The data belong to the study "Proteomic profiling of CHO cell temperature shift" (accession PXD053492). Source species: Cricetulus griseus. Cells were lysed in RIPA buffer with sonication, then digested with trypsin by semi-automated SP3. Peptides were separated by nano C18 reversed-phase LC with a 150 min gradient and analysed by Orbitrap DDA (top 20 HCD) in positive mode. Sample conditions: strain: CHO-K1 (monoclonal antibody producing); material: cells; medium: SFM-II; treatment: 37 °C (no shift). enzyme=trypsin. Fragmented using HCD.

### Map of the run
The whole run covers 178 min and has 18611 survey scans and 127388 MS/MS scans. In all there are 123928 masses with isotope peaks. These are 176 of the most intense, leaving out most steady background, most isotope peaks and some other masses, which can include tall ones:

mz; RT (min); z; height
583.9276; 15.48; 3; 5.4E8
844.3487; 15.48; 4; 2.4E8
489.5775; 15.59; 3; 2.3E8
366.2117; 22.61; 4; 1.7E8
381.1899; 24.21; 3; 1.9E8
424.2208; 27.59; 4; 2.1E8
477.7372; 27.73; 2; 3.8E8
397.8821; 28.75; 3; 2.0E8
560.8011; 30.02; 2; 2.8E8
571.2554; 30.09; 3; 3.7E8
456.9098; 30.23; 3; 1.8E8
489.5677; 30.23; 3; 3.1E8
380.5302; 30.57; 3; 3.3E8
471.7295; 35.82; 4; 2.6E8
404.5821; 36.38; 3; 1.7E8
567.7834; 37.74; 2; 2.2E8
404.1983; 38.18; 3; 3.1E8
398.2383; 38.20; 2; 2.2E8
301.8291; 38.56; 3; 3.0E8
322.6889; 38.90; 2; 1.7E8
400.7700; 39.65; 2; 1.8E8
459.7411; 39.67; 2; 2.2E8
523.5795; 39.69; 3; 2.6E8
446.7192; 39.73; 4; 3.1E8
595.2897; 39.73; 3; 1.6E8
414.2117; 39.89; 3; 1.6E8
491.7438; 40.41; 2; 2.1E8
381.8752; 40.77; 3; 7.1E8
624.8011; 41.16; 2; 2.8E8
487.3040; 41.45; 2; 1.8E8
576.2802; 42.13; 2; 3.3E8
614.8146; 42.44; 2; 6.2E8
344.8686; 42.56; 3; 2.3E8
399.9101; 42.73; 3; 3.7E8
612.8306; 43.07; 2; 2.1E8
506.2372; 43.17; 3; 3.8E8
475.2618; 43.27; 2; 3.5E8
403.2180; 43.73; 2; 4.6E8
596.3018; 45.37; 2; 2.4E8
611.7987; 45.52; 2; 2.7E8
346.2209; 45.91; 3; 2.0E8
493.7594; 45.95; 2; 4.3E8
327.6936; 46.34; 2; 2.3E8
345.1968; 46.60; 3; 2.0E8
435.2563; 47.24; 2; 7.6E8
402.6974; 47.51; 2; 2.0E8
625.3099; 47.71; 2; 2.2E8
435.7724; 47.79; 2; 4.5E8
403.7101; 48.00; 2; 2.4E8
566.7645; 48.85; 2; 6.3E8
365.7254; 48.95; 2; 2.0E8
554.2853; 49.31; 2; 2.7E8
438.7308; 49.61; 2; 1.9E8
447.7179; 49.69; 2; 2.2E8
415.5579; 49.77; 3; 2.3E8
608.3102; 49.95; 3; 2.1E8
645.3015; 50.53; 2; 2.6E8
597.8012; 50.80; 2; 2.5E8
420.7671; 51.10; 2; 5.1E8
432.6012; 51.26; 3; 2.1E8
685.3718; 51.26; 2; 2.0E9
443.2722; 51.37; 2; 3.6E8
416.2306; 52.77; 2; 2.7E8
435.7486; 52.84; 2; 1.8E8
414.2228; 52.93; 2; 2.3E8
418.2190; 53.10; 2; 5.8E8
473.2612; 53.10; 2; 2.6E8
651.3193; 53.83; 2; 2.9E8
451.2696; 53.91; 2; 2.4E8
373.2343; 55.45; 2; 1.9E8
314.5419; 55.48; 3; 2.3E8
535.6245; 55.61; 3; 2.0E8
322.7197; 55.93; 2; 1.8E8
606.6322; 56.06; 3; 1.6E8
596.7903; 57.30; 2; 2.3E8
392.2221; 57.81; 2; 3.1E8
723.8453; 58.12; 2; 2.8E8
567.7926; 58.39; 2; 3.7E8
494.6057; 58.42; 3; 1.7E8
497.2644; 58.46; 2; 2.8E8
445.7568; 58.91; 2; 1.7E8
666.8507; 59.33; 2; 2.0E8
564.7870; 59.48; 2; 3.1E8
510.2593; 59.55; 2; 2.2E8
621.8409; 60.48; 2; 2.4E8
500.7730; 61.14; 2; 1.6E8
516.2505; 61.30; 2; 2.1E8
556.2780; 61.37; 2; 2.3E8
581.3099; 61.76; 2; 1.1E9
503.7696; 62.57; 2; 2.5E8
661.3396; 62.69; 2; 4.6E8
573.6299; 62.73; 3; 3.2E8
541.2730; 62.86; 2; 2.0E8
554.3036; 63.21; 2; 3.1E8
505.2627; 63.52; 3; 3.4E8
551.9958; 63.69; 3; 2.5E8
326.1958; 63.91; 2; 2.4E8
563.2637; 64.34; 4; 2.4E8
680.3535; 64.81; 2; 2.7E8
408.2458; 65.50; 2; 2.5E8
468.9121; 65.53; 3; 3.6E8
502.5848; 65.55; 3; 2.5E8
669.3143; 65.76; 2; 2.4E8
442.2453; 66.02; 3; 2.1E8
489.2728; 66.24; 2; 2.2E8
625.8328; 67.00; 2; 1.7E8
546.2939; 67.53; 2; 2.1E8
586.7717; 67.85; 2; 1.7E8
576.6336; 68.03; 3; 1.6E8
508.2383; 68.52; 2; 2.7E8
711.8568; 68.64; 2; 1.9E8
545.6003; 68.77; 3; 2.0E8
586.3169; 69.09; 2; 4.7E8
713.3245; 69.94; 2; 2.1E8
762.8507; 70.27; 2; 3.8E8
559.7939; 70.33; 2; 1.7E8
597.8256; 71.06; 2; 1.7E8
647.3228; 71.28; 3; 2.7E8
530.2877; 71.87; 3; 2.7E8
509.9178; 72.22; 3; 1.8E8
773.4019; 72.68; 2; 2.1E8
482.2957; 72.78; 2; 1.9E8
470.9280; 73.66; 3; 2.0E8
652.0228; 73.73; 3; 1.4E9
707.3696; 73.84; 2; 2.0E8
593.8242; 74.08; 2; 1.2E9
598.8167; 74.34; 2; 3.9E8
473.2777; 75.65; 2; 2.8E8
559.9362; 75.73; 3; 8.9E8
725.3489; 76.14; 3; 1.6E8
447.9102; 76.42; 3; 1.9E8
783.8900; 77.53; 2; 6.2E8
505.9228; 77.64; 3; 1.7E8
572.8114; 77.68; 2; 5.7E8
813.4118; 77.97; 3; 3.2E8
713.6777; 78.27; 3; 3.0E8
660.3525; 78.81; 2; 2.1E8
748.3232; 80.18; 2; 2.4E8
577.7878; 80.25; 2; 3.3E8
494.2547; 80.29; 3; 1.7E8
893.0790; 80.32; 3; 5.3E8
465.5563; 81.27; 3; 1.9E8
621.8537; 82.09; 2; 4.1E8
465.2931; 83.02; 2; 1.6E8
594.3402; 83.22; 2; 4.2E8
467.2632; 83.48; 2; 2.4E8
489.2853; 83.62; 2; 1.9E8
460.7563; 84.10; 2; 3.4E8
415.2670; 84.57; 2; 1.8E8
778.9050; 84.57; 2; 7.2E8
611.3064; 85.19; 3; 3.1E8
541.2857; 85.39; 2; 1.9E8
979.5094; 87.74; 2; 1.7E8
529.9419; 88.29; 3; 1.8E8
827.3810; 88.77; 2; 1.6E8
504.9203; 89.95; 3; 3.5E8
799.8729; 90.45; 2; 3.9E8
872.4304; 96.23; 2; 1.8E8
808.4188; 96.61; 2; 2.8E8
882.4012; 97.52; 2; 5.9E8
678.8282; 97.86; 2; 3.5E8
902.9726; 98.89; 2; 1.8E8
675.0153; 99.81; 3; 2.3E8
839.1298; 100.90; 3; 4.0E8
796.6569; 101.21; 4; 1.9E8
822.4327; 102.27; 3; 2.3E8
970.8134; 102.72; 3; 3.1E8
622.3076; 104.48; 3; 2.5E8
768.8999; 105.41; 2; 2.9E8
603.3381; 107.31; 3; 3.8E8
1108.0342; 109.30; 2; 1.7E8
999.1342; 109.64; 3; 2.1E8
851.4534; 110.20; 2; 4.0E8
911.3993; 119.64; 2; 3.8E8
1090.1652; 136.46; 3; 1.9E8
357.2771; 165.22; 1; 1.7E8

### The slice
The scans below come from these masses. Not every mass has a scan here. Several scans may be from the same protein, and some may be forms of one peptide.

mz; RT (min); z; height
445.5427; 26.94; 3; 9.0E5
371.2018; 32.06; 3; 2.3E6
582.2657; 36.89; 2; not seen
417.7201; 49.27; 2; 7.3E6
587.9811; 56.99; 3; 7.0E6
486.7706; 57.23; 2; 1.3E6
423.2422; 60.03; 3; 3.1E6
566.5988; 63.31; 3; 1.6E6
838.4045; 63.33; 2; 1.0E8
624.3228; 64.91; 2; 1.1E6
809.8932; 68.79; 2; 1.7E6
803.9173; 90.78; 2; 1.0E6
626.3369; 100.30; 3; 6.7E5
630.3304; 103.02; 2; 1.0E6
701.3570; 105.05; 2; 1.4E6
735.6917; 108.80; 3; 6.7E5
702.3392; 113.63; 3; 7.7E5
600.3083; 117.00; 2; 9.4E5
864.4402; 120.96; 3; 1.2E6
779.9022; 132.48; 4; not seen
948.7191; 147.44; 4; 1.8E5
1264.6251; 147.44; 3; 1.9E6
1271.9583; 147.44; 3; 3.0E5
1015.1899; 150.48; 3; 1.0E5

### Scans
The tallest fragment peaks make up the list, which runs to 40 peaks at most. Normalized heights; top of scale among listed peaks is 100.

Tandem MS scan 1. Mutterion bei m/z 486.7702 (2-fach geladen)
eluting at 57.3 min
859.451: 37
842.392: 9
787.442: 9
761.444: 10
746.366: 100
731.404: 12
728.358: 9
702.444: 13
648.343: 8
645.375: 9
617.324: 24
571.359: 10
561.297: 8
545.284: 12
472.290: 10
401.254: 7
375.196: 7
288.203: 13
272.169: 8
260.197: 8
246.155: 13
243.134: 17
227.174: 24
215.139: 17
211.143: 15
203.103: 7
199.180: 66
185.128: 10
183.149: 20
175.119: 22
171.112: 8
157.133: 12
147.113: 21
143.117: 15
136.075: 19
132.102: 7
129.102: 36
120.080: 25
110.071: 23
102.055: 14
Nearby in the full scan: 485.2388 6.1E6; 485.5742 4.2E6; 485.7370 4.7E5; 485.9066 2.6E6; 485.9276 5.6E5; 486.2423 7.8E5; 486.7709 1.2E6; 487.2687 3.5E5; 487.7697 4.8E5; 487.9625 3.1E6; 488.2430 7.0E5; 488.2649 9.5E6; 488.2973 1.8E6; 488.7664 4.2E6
Suggested sequence: ILEEIEAR
Probability correct: 99%
Labelled peaks: [(175.119, "y(1)"), (246.155, "y(2)"), (375.196, "y(3)"), (617.324, "y(5)"), (746.366, "y(6)"), (859.451, "y(7)"), (227.174, "b(2)"), (728.358, "y(6)-H2O"), (199.180, "a(2)"), (215.139, "internal LE-CO"), (243.134, "internal LE"), (102.055, "E immonium")]

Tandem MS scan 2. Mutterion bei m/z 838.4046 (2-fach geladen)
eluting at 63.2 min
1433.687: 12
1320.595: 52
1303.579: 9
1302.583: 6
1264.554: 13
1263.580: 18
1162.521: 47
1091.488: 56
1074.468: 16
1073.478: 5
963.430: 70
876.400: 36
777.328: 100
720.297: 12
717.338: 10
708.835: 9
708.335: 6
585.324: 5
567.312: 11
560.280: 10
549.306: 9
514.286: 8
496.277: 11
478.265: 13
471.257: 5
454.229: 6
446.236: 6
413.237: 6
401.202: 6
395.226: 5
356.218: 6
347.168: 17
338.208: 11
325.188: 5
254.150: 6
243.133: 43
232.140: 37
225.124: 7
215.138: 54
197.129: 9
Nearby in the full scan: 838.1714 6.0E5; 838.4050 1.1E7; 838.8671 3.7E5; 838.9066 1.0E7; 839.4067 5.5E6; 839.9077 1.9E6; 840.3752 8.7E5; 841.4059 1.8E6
Suggested sequence: EILGTAQSVGC(+57.02)NVDGR
Probability correct: 99%
Labelled peaks: [(232.140, "y(2)"), (347.168, "y(3)"), (446.236, "y(4)"), (560.280, "y(5)"), (720.297, "y(6)"), (777.328, "y(7)"), (876.400, "y(8)"), (963.430, "y(9)"), (1091.488, "y(10)"), (1162.521, "y(11)"), (1263.580, "y(12)"), (1320.595, "y(13)"), (1433.687, "y(14)"), (717.338, "y(14)^2"), (243.133, "b(2)"), (356.218, "b(3)"), (413.237, "b(4)"), (514.286, "b(5)"), (585.324, "b(6)"), (1073.478, "y(10)-H2O"), (1074.468, "y(10)-NH3"), (1302.583, "y(13)-H2O"), (1303.579, "y(13)-NH3"), (708.335, "y(14)-H2O^2"), (708.835, "y(14)-NH3^2"), (225.124, "b(2)-H2O"), (338.208, "b(3)-H2O"), (395.226, "b(4)-H2O"), (496.277, "b(5)-H2O"), (567.312, "b(6)-H2O"), (215.138, "a(2)")]

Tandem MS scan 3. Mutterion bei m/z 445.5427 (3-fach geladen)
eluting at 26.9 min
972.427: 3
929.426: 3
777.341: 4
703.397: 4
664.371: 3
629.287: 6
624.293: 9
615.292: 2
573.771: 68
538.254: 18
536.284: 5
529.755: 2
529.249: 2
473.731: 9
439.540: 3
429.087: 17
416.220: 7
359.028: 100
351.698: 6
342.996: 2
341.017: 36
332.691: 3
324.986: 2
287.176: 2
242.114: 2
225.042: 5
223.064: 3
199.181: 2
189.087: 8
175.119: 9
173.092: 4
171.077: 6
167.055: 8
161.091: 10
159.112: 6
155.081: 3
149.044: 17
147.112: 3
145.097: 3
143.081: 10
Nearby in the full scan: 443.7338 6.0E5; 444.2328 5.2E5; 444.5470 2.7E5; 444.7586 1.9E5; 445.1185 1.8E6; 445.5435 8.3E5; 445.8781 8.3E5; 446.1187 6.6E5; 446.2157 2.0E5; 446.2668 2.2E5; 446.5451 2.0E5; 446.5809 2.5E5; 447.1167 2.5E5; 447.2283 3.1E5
Suggested sequence: STAEDEERLER
Probability correct: 99%
Labelled peaks: [(175.119, "y(1)"), (287.176, "y(4)^2"), (351.698, "y(5)^2"), (416.220, "y(6)^2"), (473.731, "y(7)^2"), (538.254, "y(8)^2"), (573.771, "y(9)^2"), (624.293, "y(10)^2"), (189.087, "b(2)"), (929.426, "y(7)-NH3"), (529.249, "y(8)-H2O^2"), (615.292, "y(10)-H2O^2"), (171.077, "b(2)-H2O"), (242.114, "b(3)-H2O"), (161.091, "a(2)"), (439.540, "precursor-H2O^3"), (529.755, "y(8)-H2O^2 isotope")]

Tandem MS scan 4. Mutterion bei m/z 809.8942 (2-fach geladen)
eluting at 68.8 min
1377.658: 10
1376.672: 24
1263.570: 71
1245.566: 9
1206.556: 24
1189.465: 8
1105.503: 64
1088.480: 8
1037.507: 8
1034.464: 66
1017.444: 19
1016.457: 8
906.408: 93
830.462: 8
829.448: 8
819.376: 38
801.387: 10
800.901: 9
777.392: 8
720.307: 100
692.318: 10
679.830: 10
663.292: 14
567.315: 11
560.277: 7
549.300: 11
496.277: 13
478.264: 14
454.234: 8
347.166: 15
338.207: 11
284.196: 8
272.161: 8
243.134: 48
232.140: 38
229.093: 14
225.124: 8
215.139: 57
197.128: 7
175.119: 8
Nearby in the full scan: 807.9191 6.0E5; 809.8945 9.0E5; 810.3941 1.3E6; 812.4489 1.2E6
Against scan 2, the neutral mass is about 57.02 Da lighter. The peaks in common include scan 2's b(2), y(2), y(3) and y(5). Shifted by that mass: that scan's y(6) to 663.292, y(7) to 720.307, y(8) to 819.376, y(9) to 906.408, y(10) to 1034.464.
Suggested sequence: EILGTAQSVGCNVDGR
Probability correct: 99%
Labelled peaks: [(175.119, "y(1)"), (232.140, "y(2)"), (347.166, "y(3)"), (560.277, "y(5)"), (663.292, "y(6)"), (720.307, "y(7)"), (819.376, "y(8)"), (906.408, "y(9)"), (1034.464, "y(10)"), (1105.503, "y(11)"), (1206.556, "y(12)"), (1263.570, "y(13)"), (243.134, "b(2)"), (1016.457, "y(10)-H2O"), (1017.444, "y(10)-NH3"), (1088.480, "y(11)-NH3"), (1245.566, "y(13)-H2O"), (679.830, "y(14)-H2O^2"), (225.124, "b(2)-H2O"), (338.207, "b(3)-H2O"), (496.277, "b(5)-H2O"), (567.315, "b(6)-H2O"), (215.139, "a(2)"), (801.387, "precursor-NH3^2"), (272.161, "internal LGT"), (284.196, "internal ILG")]

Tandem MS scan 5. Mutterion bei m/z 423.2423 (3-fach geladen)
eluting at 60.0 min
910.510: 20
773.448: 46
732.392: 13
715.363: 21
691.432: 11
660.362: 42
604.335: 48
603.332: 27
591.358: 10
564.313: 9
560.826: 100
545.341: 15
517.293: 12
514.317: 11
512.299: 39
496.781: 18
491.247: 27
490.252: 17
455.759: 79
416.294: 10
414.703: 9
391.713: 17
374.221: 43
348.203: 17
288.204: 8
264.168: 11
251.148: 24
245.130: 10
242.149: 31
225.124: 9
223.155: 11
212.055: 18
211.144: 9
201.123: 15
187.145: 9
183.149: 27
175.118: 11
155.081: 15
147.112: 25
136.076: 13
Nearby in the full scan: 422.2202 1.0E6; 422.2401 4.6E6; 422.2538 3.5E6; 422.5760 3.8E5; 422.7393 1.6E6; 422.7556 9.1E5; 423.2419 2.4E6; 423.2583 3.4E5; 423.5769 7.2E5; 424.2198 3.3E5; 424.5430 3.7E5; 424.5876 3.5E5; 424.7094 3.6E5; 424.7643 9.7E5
Suggested sequence: FPLHLDEIRK
Probability correct: 99%
Labelled peaks: [(147.112, "y(1)"), (416.294, "y(3)"), (545.341, "y(4)"), (660.362, "y(5)"), (773.448, "y(6)"), (910.510, "y(7)"), (455.759, "y(7)^2"), (512.299, "y(8)^2"), (560.826, "y(9)^2"), (374.221, "y(9)^3"), (245.130, "b(2)"), (264.168, "y(4)-H2O^2"), (183.149, "internal PL-CO"), (211.144, "internal PL"), (223.155, "internal LH-CO"), (251.148, "internal LH"), (348.203, "internal PLH")]

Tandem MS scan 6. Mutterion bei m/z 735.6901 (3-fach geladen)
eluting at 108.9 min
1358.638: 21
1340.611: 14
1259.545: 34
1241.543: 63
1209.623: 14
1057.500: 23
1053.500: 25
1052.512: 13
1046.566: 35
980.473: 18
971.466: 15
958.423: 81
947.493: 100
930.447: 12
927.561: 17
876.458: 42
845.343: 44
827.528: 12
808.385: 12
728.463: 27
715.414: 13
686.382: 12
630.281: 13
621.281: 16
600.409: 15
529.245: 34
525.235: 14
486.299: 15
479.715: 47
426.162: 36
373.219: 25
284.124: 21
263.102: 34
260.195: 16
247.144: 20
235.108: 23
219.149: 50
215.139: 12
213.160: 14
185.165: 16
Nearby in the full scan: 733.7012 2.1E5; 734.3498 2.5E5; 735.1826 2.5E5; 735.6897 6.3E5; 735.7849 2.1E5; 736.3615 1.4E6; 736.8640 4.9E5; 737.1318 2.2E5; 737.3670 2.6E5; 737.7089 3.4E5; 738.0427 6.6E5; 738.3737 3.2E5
Suggested sequence: VFEDVHDDFC(+57.02)NVQNILLK
Probability correct: 90%
Labelled peaks: [(260.195, "y(2)"), (600.409, "y(5)"), (728.463, "y(6)"), (827.528, "y(7)"), (808.385, "y(13)^2"), (1053.500, "y(17)^2"), (247.144, "b(2)"), (971.466, "y(16)-NH3^2"), (219.149, "a(2)")]
Likely also present: DFYVAFQDLPTR, charge 2, m/z 736.36; its peaks: b(2) 263.102, y(3) 373.219, b(3) 426.162, y(4) 486.299, b(4) 525.235, y(7) 876.458, y(8) 947.493, y(10) 1209.623

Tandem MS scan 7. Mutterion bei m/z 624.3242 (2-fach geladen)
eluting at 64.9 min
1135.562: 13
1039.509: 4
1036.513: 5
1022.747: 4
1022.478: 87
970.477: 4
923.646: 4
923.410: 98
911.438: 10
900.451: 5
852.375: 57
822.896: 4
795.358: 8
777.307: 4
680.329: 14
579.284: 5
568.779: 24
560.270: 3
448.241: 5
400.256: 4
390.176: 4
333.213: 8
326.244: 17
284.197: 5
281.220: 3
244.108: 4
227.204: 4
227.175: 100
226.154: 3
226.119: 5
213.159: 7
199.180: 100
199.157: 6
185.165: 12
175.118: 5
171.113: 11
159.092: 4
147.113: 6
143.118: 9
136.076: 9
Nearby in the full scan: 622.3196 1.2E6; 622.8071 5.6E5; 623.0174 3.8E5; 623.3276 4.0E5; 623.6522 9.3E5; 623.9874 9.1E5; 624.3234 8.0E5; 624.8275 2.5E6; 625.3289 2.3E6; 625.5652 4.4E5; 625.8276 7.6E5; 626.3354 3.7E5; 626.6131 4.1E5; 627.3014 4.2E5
Suggested sequence: no reliable match

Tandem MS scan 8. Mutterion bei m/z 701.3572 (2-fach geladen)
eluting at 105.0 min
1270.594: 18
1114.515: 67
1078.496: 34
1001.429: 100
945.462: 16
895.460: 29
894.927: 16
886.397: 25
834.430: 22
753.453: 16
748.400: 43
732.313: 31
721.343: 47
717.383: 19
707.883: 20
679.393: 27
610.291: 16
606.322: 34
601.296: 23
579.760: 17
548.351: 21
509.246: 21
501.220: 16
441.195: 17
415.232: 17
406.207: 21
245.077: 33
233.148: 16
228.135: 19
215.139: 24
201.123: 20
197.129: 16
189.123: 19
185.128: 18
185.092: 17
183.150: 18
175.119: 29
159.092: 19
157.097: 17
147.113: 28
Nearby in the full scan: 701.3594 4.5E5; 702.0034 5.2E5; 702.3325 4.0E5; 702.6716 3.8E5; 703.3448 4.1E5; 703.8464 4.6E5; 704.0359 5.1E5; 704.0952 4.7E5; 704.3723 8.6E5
Suggested sequence: HSGNITFDEIVGI
Probability correct: 90%
Labelled peaks: [(189.123, "y(2)"), (509.246, "b(5)"), (610.291, "b(6)"), (1001.429, "b(9)"), (501.220, "b(9)^2"), (1114.515, "b(10)"), (1270.594, "b(12)")]

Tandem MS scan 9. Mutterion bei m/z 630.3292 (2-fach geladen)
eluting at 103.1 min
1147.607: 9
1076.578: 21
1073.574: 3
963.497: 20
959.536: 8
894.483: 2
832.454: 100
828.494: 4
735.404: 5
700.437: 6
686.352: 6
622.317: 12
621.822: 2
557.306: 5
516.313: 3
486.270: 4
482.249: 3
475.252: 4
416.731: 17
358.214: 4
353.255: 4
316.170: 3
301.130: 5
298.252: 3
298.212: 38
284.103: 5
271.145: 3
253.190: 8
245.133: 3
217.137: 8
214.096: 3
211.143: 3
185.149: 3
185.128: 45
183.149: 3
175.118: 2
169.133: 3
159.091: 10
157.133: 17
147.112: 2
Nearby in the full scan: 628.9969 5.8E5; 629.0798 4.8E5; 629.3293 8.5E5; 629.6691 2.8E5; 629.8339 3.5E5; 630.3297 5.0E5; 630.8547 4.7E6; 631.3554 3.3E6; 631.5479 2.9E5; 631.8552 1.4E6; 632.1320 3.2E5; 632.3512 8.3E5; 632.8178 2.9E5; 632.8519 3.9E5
Suggested sequence: WNMQALDIIR
Probability correct: 90%
Labelled peaks: [(175.118, "y(1)"), (516.313, "y(4)"), (700.437, "y(6)"), (828.494, "y(7)"), (959.536, "y(8)"), (1073.574, "y(9)"), (301.130, "b(2)"), (284.103, "b(2)-NH3"), (621.822, "precursor-NH3^2"), (159.091, "W immonium")]
Likely also present: IALMPLFQAEK, charge 2, m/z 630.85; its peaks: y(1) 147.112, b(2) 185.128, b(3) 298.212, y(4) 475.252, y(5) 622.317, y(6) 735.404, y(7) 832.454, y(8) 963.497, y(9) 1076.578

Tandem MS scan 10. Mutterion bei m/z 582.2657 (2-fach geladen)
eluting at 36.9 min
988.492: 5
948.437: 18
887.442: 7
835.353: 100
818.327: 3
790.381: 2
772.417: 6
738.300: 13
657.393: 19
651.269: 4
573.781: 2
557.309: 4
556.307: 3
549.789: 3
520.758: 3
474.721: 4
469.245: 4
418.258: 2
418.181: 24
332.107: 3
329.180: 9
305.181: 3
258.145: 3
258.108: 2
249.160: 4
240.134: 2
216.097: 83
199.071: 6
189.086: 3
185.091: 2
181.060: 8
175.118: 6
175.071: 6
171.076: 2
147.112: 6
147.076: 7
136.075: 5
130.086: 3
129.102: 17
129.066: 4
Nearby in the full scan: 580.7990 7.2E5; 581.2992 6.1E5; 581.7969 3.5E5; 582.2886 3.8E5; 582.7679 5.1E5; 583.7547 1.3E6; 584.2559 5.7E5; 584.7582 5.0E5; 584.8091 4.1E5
Suggested sequence: SQLPSGC(+57.02)QMR
Probability correct: 99%
Labelled peaks: [(175.118, "y(1)"), (651.269, "y(5)"), (738.300, "y(6)"), (835.353, "y(7)"), (418.181, "y(7)^2"), (948.437, "y(8)"), (474.721, "y(8)^2"), (216.097, "b(2)"), (329.180, "b(3)"), (818.327, "y(7)-NH3"), (199.071, "b(2)-NH3"), (185.091, "internal PS")]

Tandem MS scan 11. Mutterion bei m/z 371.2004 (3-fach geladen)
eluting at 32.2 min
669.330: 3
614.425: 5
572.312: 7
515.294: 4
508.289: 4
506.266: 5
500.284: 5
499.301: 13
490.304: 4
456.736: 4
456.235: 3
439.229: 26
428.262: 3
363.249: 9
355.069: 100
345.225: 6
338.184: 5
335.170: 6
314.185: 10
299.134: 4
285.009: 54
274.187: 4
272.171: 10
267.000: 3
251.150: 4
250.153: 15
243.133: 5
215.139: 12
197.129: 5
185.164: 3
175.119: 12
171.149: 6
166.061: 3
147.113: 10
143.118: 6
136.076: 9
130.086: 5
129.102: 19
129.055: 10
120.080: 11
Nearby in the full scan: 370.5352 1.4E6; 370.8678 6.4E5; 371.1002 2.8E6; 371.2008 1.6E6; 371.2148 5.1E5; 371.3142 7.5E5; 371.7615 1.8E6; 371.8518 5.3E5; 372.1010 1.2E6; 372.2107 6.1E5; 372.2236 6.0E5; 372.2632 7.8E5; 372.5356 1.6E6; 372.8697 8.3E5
Suggested sequence: FKPNSVTYR
Probability correct: 40%
Labelled peaks: [(175.119, "y(1)"), (338.184, "y(2)"), (439.229, "y(3)"), (345.225, "a(3)"), (120.080, "F immonium"), (136.076, "Y immonium")]

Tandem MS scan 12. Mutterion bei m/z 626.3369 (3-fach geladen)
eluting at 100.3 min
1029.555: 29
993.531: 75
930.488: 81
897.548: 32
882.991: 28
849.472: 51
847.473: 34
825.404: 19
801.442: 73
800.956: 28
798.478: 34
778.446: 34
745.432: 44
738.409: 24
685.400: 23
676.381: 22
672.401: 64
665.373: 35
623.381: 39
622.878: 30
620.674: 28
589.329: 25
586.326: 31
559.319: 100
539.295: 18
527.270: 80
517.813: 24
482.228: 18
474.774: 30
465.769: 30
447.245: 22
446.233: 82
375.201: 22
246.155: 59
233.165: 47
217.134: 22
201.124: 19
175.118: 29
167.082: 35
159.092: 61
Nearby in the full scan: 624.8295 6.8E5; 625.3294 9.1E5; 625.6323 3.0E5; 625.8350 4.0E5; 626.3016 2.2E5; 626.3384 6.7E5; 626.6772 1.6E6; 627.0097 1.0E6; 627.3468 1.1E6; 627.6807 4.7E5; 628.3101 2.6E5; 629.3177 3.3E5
Suggested sequence: QMEPFPLHVLVNPSLR
Probability correct: 90%
Labelled peaks: [(175.118, "y(1)"), (586.326, "y(5)"), (685.400, "y(6)"), (798.478, "y(7)"), (897.548, "y(8)"), (517.813, "y(9)^2"), (622.878, "y(11)^2"), (800.956, "y(14)-NH3^2"), (825.404, "b(7)-H2O"), (482.228, "b(8)-NH3^2"), (620.674, "precursor-NH3^3"), (623.381, "y(11)^2 isotope")]

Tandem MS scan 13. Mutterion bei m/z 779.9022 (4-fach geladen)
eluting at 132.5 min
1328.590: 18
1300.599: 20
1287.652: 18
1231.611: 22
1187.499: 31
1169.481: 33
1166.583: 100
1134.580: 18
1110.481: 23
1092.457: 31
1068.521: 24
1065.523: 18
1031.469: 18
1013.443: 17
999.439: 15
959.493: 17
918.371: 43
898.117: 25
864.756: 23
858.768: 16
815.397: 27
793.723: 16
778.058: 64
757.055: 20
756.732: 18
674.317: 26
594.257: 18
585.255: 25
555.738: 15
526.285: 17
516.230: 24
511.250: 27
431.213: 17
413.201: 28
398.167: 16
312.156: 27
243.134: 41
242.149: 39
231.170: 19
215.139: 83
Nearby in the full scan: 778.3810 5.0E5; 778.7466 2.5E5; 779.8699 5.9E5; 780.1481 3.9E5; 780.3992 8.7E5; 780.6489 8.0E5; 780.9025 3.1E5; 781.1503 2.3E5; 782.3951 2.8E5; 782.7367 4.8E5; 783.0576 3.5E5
Suggested sequence: not identified

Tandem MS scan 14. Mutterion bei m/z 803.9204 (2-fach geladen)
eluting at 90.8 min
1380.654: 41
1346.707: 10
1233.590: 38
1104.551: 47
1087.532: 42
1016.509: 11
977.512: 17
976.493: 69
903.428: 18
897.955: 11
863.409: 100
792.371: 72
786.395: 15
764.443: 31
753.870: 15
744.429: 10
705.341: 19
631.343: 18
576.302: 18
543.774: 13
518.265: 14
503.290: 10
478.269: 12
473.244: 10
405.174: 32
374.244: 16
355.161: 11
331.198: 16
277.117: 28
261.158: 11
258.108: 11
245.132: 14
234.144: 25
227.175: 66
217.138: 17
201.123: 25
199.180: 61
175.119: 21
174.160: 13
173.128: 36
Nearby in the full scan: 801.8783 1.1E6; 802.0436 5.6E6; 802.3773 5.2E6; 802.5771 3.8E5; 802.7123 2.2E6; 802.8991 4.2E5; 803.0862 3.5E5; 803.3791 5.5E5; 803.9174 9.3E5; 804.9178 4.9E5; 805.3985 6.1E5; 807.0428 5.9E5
Suggested sequence: LLFEQLASENEVSK
Probability correct: 99%
Labelled peaks: [(234.144, "y(2)"), (576.302, "y(5)"), (705.341, "y(6)"), (792.371, "y(7)"), (863.409, "y(8)"), (976.493, "y(9)"), (1104.551, "y(10)"), (1233.590, "y(11)"), (1380.654, "y(12)"), (227.175, "b(2)"), (374.244, "b(3)"), (503.290, "b(4)"), (631.343, "b(5)"), (744.429, "b(6)"), (1087.532, "y(10)-NH3"), (543.774, "y(10)-H2O^2"), (199.180, "a(2)"), (258.108, "internal EQ"), (261.158, "internal LF"), (277.117, "internal FE"), (405.174, "internal FEQ")]

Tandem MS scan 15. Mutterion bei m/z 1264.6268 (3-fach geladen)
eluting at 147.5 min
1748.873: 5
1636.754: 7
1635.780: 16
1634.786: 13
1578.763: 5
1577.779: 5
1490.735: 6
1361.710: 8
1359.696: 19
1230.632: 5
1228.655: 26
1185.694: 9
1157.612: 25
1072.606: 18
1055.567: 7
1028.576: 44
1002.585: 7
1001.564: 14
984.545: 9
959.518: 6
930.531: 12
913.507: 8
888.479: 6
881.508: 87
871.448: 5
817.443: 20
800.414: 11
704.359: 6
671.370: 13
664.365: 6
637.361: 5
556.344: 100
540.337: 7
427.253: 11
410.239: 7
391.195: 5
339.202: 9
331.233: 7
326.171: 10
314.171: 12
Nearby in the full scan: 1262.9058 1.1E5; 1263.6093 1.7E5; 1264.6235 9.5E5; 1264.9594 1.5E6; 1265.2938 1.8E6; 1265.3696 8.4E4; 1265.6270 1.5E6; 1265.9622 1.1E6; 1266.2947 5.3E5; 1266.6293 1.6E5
Suggested sequence: ALELLNYLAALNDDGDLTELGSMMAEFPLDPQLAK
Probability correct: 99%
Labelled peaks: [(331.233, "y(3)"), (556.344, "y(5)"), (671.370, "y(6)"), (881.508, "y(8)"), (1028.576, "y(9)"), (1157.612, "y(10)"), (1228.655, "y(11)"), (1359.696, "y(12)"), (1490.735, "y(13)"), (1577.779, "y(14)"), (1634.786, "y(15)"), (314.171, "b(3)"), (427.253, "b(4)"), (540.337, "b(5)"), (817.443, "b(7)"), (930.531, "b(8)"), (1001.564, "b(9)"), (1072.606, "b(10)"), (1185.694, "b(11)"), (637.361, "b(6)-NH3"), (800.414, "b(7)-NH3"), (913.507, "b(8)-NH3"), (984.545, "b(9)-NH3"), (1055.567, "b(10)-NH3"), (326.171, "internal PLD"), (339.202, "internal PQL"), (391.195, "internal LNY"), (410.239, "internal PQLA"), (664.365, "internal PLDPQL"), (1635.780, "y(15) isotope")]

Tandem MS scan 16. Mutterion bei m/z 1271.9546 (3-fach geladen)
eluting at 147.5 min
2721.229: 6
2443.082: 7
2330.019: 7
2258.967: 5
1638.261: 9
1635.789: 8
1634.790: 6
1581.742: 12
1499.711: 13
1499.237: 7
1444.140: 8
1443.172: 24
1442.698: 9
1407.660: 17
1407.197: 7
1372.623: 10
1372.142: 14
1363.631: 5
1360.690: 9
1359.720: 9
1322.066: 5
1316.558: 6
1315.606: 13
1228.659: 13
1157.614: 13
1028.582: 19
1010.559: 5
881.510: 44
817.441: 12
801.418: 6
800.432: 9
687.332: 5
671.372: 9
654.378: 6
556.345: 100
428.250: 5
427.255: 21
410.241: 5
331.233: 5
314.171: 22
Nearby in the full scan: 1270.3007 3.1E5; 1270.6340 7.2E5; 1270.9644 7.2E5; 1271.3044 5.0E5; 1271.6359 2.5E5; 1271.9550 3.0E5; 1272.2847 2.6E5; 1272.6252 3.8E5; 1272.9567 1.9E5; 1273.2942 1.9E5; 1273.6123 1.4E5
Suggested sequence: ALELLNYLAALNDDGDLTELGSMMAEFPLDPQLAK with a sodium ion in place of a proton (+21.982 Da) (unlocalised)
Probability correct: 40%
Labelled peaks: [(331.233, "y(3)"), (556.345, "y(5)"), (671.372, "y(6)"), (881.510, "y(8)"), (1028.582, "y(9)"), (1157.614, "y(10)"), (1228.659, "y(11)"), (1634.790, "y(15)"), (1499.237, "y(28)^2"), (314.171, "b(3)"), (427.255, "b(4)"), (654.378, "b(6)"), (817.441, "b(7)"), (1010.559, "y(9)-H2O"), (800.432, "b(7)-NH3"), (410.241, "internal PQLA"), (1635.789, "y(15) isotope")]

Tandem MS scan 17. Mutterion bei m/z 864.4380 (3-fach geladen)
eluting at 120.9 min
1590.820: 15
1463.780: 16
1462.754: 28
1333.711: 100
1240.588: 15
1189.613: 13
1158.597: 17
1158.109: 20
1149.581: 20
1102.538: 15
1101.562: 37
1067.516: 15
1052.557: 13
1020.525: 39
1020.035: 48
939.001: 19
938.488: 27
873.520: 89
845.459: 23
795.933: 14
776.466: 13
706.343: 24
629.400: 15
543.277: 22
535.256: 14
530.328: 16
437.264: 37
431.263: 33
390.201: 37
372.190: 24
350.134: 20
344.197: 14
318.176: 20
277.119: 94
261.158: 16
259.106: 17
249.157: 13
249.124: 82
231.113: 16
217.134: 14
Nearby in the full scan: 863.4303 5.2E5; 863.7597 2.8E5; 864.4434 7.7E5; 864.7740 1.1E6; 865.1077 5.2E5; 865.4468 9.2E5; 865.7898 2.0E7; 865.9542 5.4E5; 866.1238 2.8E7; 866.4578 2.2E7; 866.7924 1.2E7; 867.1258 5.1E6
Suggested sequence: EFLYYADVKEPESFPFVVLGNK
Probability correct: 99%
Labelled peaks: [(261.158, "y(2)"), (318.176, "y(3)"), (431.263, "y(4)"), (530.328, "y(5)"), (629.400, "y(6)"), (776.466, "y(7)"), (873.520, "y(8)"), (437.264, "y(8)^2"), (1333.711, "y(12)"), (1462.754, "y(13)"), (795.933, "y(14)^2"), (845.459, "y(15)^2"), (938.488, "y(17)^2"), (1020.035, "y(18)^2"), (1101.562, "y(19)^2"), (1158.109, "y(20)^2"), (277.119, "b(2)"), (390.201, "b(3)"), (1149.581, "y(20)-NH3^2"), (259.106, "b(2)-H2O"), (372.190, "b(3)-H2O"), (535.256, "b(4)-H2O"), (1240.588, "b(10)-H2O"), (249.124, "a(2)"), (344.197, "internal PFV"), (350.134, "internal YAD")]

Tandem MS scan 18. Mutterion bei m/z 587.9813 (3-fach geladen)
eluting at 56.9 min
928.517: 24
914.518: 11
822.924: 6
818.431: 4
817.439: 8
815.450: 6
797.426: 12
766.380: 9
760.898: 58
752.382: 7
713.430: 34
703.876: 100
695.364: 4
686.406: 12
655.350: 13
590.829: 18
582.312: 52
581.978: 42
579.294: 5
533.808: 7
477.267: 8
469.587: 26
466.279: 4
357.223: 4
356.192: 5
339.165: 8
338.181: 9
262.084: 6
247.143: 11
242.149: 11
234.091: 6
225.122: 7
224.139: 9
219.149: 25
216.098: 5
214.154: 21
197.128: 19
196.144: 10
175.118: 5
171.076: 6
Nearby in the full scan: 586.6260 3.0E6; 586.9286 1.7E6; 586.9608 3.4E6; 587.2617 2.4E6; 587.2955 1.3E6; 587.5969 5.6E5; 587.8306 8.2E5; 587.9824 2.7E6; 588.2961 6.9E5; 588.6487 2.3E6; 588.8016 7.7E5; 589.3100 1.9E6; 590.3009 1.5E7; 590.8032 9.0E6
Suggested sequence: QLNPENIRPGGPGGLSR
Probability correct: 99%
Labelled peaks: [(175.118, "y(1)"), (797.426, "y(9)"), (477.267, "y(10)^2"), (533.808, "y(11)^2"), (590.829, "y(12)^2"), (655.350, "y(13)^2"), (703.876, "y(14)^2"), (469.587, "y(14)^3"), (760.898, "y(15)^2"), (817.439, "y(16)^2"), (242.149, "b(2)"), (356.192, "b(3)"), (357.223, "y(3)-H2O"), (695.364, "y(14)-NH3^2"), (752.382, "y(15)-NH3^2"), (224.139, "b(2)-H2O"), (225.122, "b(2)-NH3"), (338.181, "b(3)-H2O"), (339.165, "b(3)-NH3"), (214.154, "a(2)"), (581.978, "precursor-H2O^3"), (582.312, "precursor-NH3^3")]

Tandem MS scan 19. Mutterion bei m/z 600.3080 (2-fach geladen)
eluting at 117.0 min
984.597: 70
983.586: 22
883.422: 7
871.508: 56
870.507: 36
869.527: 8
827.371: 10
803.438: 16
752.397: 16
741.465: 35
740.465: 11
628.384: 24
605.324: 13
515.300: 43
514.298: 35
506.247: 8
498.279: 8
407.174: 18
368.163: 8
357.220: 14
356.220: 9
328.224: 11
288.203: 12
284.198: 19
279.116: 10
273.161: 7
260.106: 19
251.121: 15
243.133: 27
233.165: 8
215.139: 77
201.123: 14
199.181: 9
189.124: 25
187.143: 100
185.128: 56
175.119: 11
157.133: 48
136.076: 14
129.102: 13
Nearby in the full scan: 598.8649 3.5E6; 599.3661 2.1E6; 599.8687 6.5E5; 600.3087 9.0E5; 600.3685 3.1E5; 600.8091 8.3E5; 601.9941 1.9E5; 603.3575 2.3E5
Suggested sequence: ALVTGYFMQVA
Probability correct: 99%
Labelled peaks: [(189.124, "y(2)"), (185.128, "b(2)"), (284.198, "b(3)"), (605.324, "b(6)"), (752.397, "b(7)"), (883.422, "b(8)"), (157.133, "a(2)"), (368.163, "internal GYF"), (407.174, "internal FMQ"), (136.076, "Y immonium")]

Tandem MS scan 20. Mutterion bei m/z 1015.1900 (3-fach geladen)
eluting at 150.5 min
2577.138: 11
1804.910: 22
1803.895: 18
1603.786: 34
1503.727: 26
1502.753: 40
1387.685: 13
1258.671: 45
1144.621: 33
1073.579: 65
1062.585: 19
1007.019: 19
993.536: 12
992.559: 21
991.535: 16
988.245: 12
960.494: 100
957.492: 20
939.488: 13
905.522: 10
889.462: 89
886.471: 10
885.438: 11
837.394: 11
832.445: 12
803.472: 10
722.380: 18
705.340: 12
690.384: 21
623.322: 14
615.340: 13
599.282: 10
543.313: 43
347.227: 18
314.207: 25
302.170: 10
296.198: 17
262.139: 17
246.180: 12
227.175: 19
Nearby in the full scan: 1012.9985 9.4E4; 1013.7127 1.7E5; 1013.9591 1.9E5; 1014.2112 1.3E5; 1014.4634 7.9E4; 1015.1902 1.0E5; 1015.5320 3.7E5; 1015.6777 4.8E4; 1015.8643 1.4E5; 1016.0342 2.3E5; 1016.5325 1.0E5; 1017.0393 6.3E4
Suggested sequence: FTQVFVDPLTVVDMEFIASTLFPAIDK
Probability correct: 90%
Labelled peaks: [(262.139, "y(2)"), (543.313, "y(5)"), (690.384, "y(6)"), (803.472, "y(7)"), (991.535, "y(9)"), (1062.585, "y(10)"), (623.322, "b(5)"), (722.380, "b(6)"), (939.488, "y(17)-H2O^2")]
Likely also present: LISLTDENALAGNEELTVK, charge 2, m/z 1015.53; its peaks: b(2) 227.175, y(2) 246.180, b(3) 314.207, y(3) 347.227, y(7) 832.445, y(8) 889.462, b(9) 957.492, y(9) 960.494, y(10) 1073.579, y(11) 1144.621, y(12) 1258.671, y(15) 1603.786, y(17) 1803.895

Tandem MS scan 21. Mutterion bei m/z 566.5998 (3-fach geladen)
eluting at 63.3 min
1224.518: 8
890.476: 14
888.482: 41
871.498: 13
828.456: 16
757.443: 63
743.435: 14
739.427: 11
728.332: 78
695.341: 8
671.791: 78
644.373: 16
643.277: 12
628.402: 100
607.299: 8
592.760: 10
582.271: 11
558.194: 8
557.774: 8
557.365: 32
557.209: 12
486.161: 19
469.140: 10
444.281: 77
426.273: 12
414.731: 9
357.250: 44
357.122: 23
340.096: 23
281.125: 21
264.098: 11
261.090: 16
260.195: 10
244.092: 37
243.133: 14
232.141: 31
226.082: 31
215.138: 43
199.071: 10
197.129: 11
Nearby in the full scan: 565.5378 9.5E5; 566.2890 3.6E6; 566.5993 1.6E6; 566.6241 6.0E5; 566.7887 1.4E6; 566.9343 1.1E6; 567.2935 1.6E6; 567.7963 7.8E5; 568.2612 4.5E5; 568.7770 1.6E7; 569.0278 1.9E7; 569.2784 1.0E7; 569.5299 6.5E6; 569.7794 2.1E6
Suggested sequence: EILGTAQSVGC(+57.02)NVDGR + a sodium ion in place of a proton (+21.982 Da) (site open)
Probability correct: 40%
Labelled peaks: [(232.141, "y(2)"), (582.271, "y(5)"), (592.760, "y(11)^2"), (643.277, "y(12)^2"), (671.791, "y(13)^2"), (728.332, "y(14)^2"), (243.133, "b(2)"), (215.138, "a(2)")]

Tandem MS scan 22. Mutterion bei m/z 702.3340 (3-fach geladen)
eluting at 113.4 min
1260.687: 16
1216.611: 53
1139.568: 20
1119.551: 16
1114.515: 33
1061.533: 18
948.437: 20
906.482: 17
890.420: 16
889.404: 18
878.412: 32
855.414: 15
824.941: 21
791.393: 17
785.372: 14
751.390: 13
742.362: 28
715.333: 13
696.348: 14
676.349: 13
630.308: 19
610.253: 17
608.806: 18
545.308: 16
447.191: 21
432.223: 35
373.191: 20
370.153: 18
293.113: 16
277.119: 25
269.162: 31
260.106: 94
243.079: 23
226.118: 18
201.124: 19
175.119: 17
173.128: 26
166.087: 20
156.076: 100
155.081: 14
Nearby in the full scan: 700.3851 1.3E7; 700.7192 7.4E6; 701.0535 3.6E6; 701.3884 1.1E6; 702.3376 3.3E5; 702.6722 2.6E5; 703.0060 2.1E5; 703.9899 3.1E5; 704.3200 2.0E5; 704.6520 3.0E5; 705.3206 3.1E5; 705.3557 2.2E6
Suggested sequence: MQIMTHFPGAISDMIYIH
Probability correct: 99%
Labelled peaks: [(156.076, "y(1)"), (269.162, "y(2)"), (432.223, "y(3)"), (545.308, "y(4)"), (676.349, "y(5)"), (878.412, "y(7)"), (1119.551, "y(10)"), (1216.611, "y(11)"), (608.806, "y(11)^2"), (260.106, "b(2)"), (373.191, "b(3)"), (889.404, "b(7)"), (1114.515, "b(10)"), (715.333, "b(13)^2"), (243.079, "b(2)-NH3"), (155.081, "internal PG"), (173.128, "internal IS-CO"), (201.124, "internal IS"), (226.118, "internal PGA"), (370.153, "internal MTH"), (447.191, "internal ISDM")]

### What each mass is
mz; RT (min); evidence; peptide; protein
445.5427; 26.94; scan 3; STAEDEERLER; carnosine N-methyltransferase (G3ILC2)
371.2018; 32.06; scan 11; FKPNSVTYR (only a guess); Dhx30, if the peptide is right
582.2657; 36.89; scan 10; SQLPSGC(+57.02)QMR; Mdn1
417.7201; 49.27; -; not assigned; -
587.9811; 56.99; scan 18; QLNPENIRPGGPGGLSR; Dhx30
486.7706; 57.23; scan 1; ILEEIEAR; Gcfc2
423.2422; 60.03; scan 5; FPLHLDEIRK; carnosine N-methyltransferase (G3ILC2)
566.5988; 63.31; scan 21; EILGTAQSVGC(+57.02)NVDGR plus a sodium ion in place of a proton (+21.982 Da), site not determined (only a guess); Rpl12, if the peptide is right
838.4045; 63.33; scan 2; EILGTAQSVGC(+57.02)NVDGR; Rpl12
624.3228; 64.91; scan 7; not assigned; -
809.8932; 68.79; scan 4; EILGTAQSVGCNVDGR; Rpl12
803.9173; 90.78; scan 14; LLFEQLASENEVSK; Gcfc2
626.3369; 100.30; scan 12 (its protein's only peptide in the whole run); QMEPFPLHVLVNPSLR; Pdf (rests on one peptide)
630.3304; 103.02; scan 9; WNMQALDIIR; Mdn1
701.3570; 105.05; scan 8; HSGNITFDEIVGI; Rpl12
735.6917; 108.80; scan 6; VFEDVHDDFC(+57.02)NVQNILLK; Gcfc2
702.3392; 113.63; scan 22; MQIMTHFPGAISDMIYIH; Bdh1
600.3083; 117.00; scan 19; ALVTGYFMQVA; Dhx15
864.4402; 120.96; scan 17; EFLYYADVKEPESFPFVVLGNK; Rab9a
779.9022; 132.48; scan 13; not assigned; -
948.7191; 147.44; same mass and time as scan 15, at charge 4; ALELLNYLAALNDDGDLTELGSMMAEFPLDPQLAK; Dhx15
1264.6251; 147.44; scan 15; ALELLNYLAALNDDGDLTELGSMMAEFPLDPQLAK; Dhx15
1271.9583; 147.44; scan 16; ALELLNYLAALNDDGDLTELGSMMAEFPLDPQLAK and a sodium ion in place of a proton (+21.982 Da), position not fixed by the fragments (only a guess); Dhx15, if the peptide is right
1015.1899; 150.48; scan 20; FTQVFVDPLTVVDMEFIASTLFPAIDK; Mdn1

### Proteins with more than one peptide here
- Scans 1, 6 and 14: 3 peptides of GC-rich sequence DNA-binding factor 2 isoform X1 (Gcfc2, A0A9J7GFZ5). These scans cover residues 397-404, 452-469 and 583-596 of its 776 residues.
- Scans 2, 4 and 8: 2 peptides of Large ribosomal subunit protein uL11 (Rpl12, A0A8C2M6V3). These scans cover residues 100-112 and 131-146 of its 172 residues. Scan 21 may belong here too.
- Scans 3 and 5: 2 peptides of carnosine N-methyltransferase (I79_024686, G3ILC2). These scans cover residues 121-131 and 173-182 of its 439 residues.
- Scans 9, 10 and 20: 3 peptides of Midasin (Mdn1, A0A9J7FJL6). These scans cover residues 1884-1910, 2595-2604 and 4357-4366 of its 5586 residues.
- Scans 15 and 19: 2 peptides of ATP-dependent RNA helicase DHX15 (Dhx15, A0A3L7INC4). These scans cover residues 539-573 and 692-702 of its 795 residues. Scan 16 may belong here too.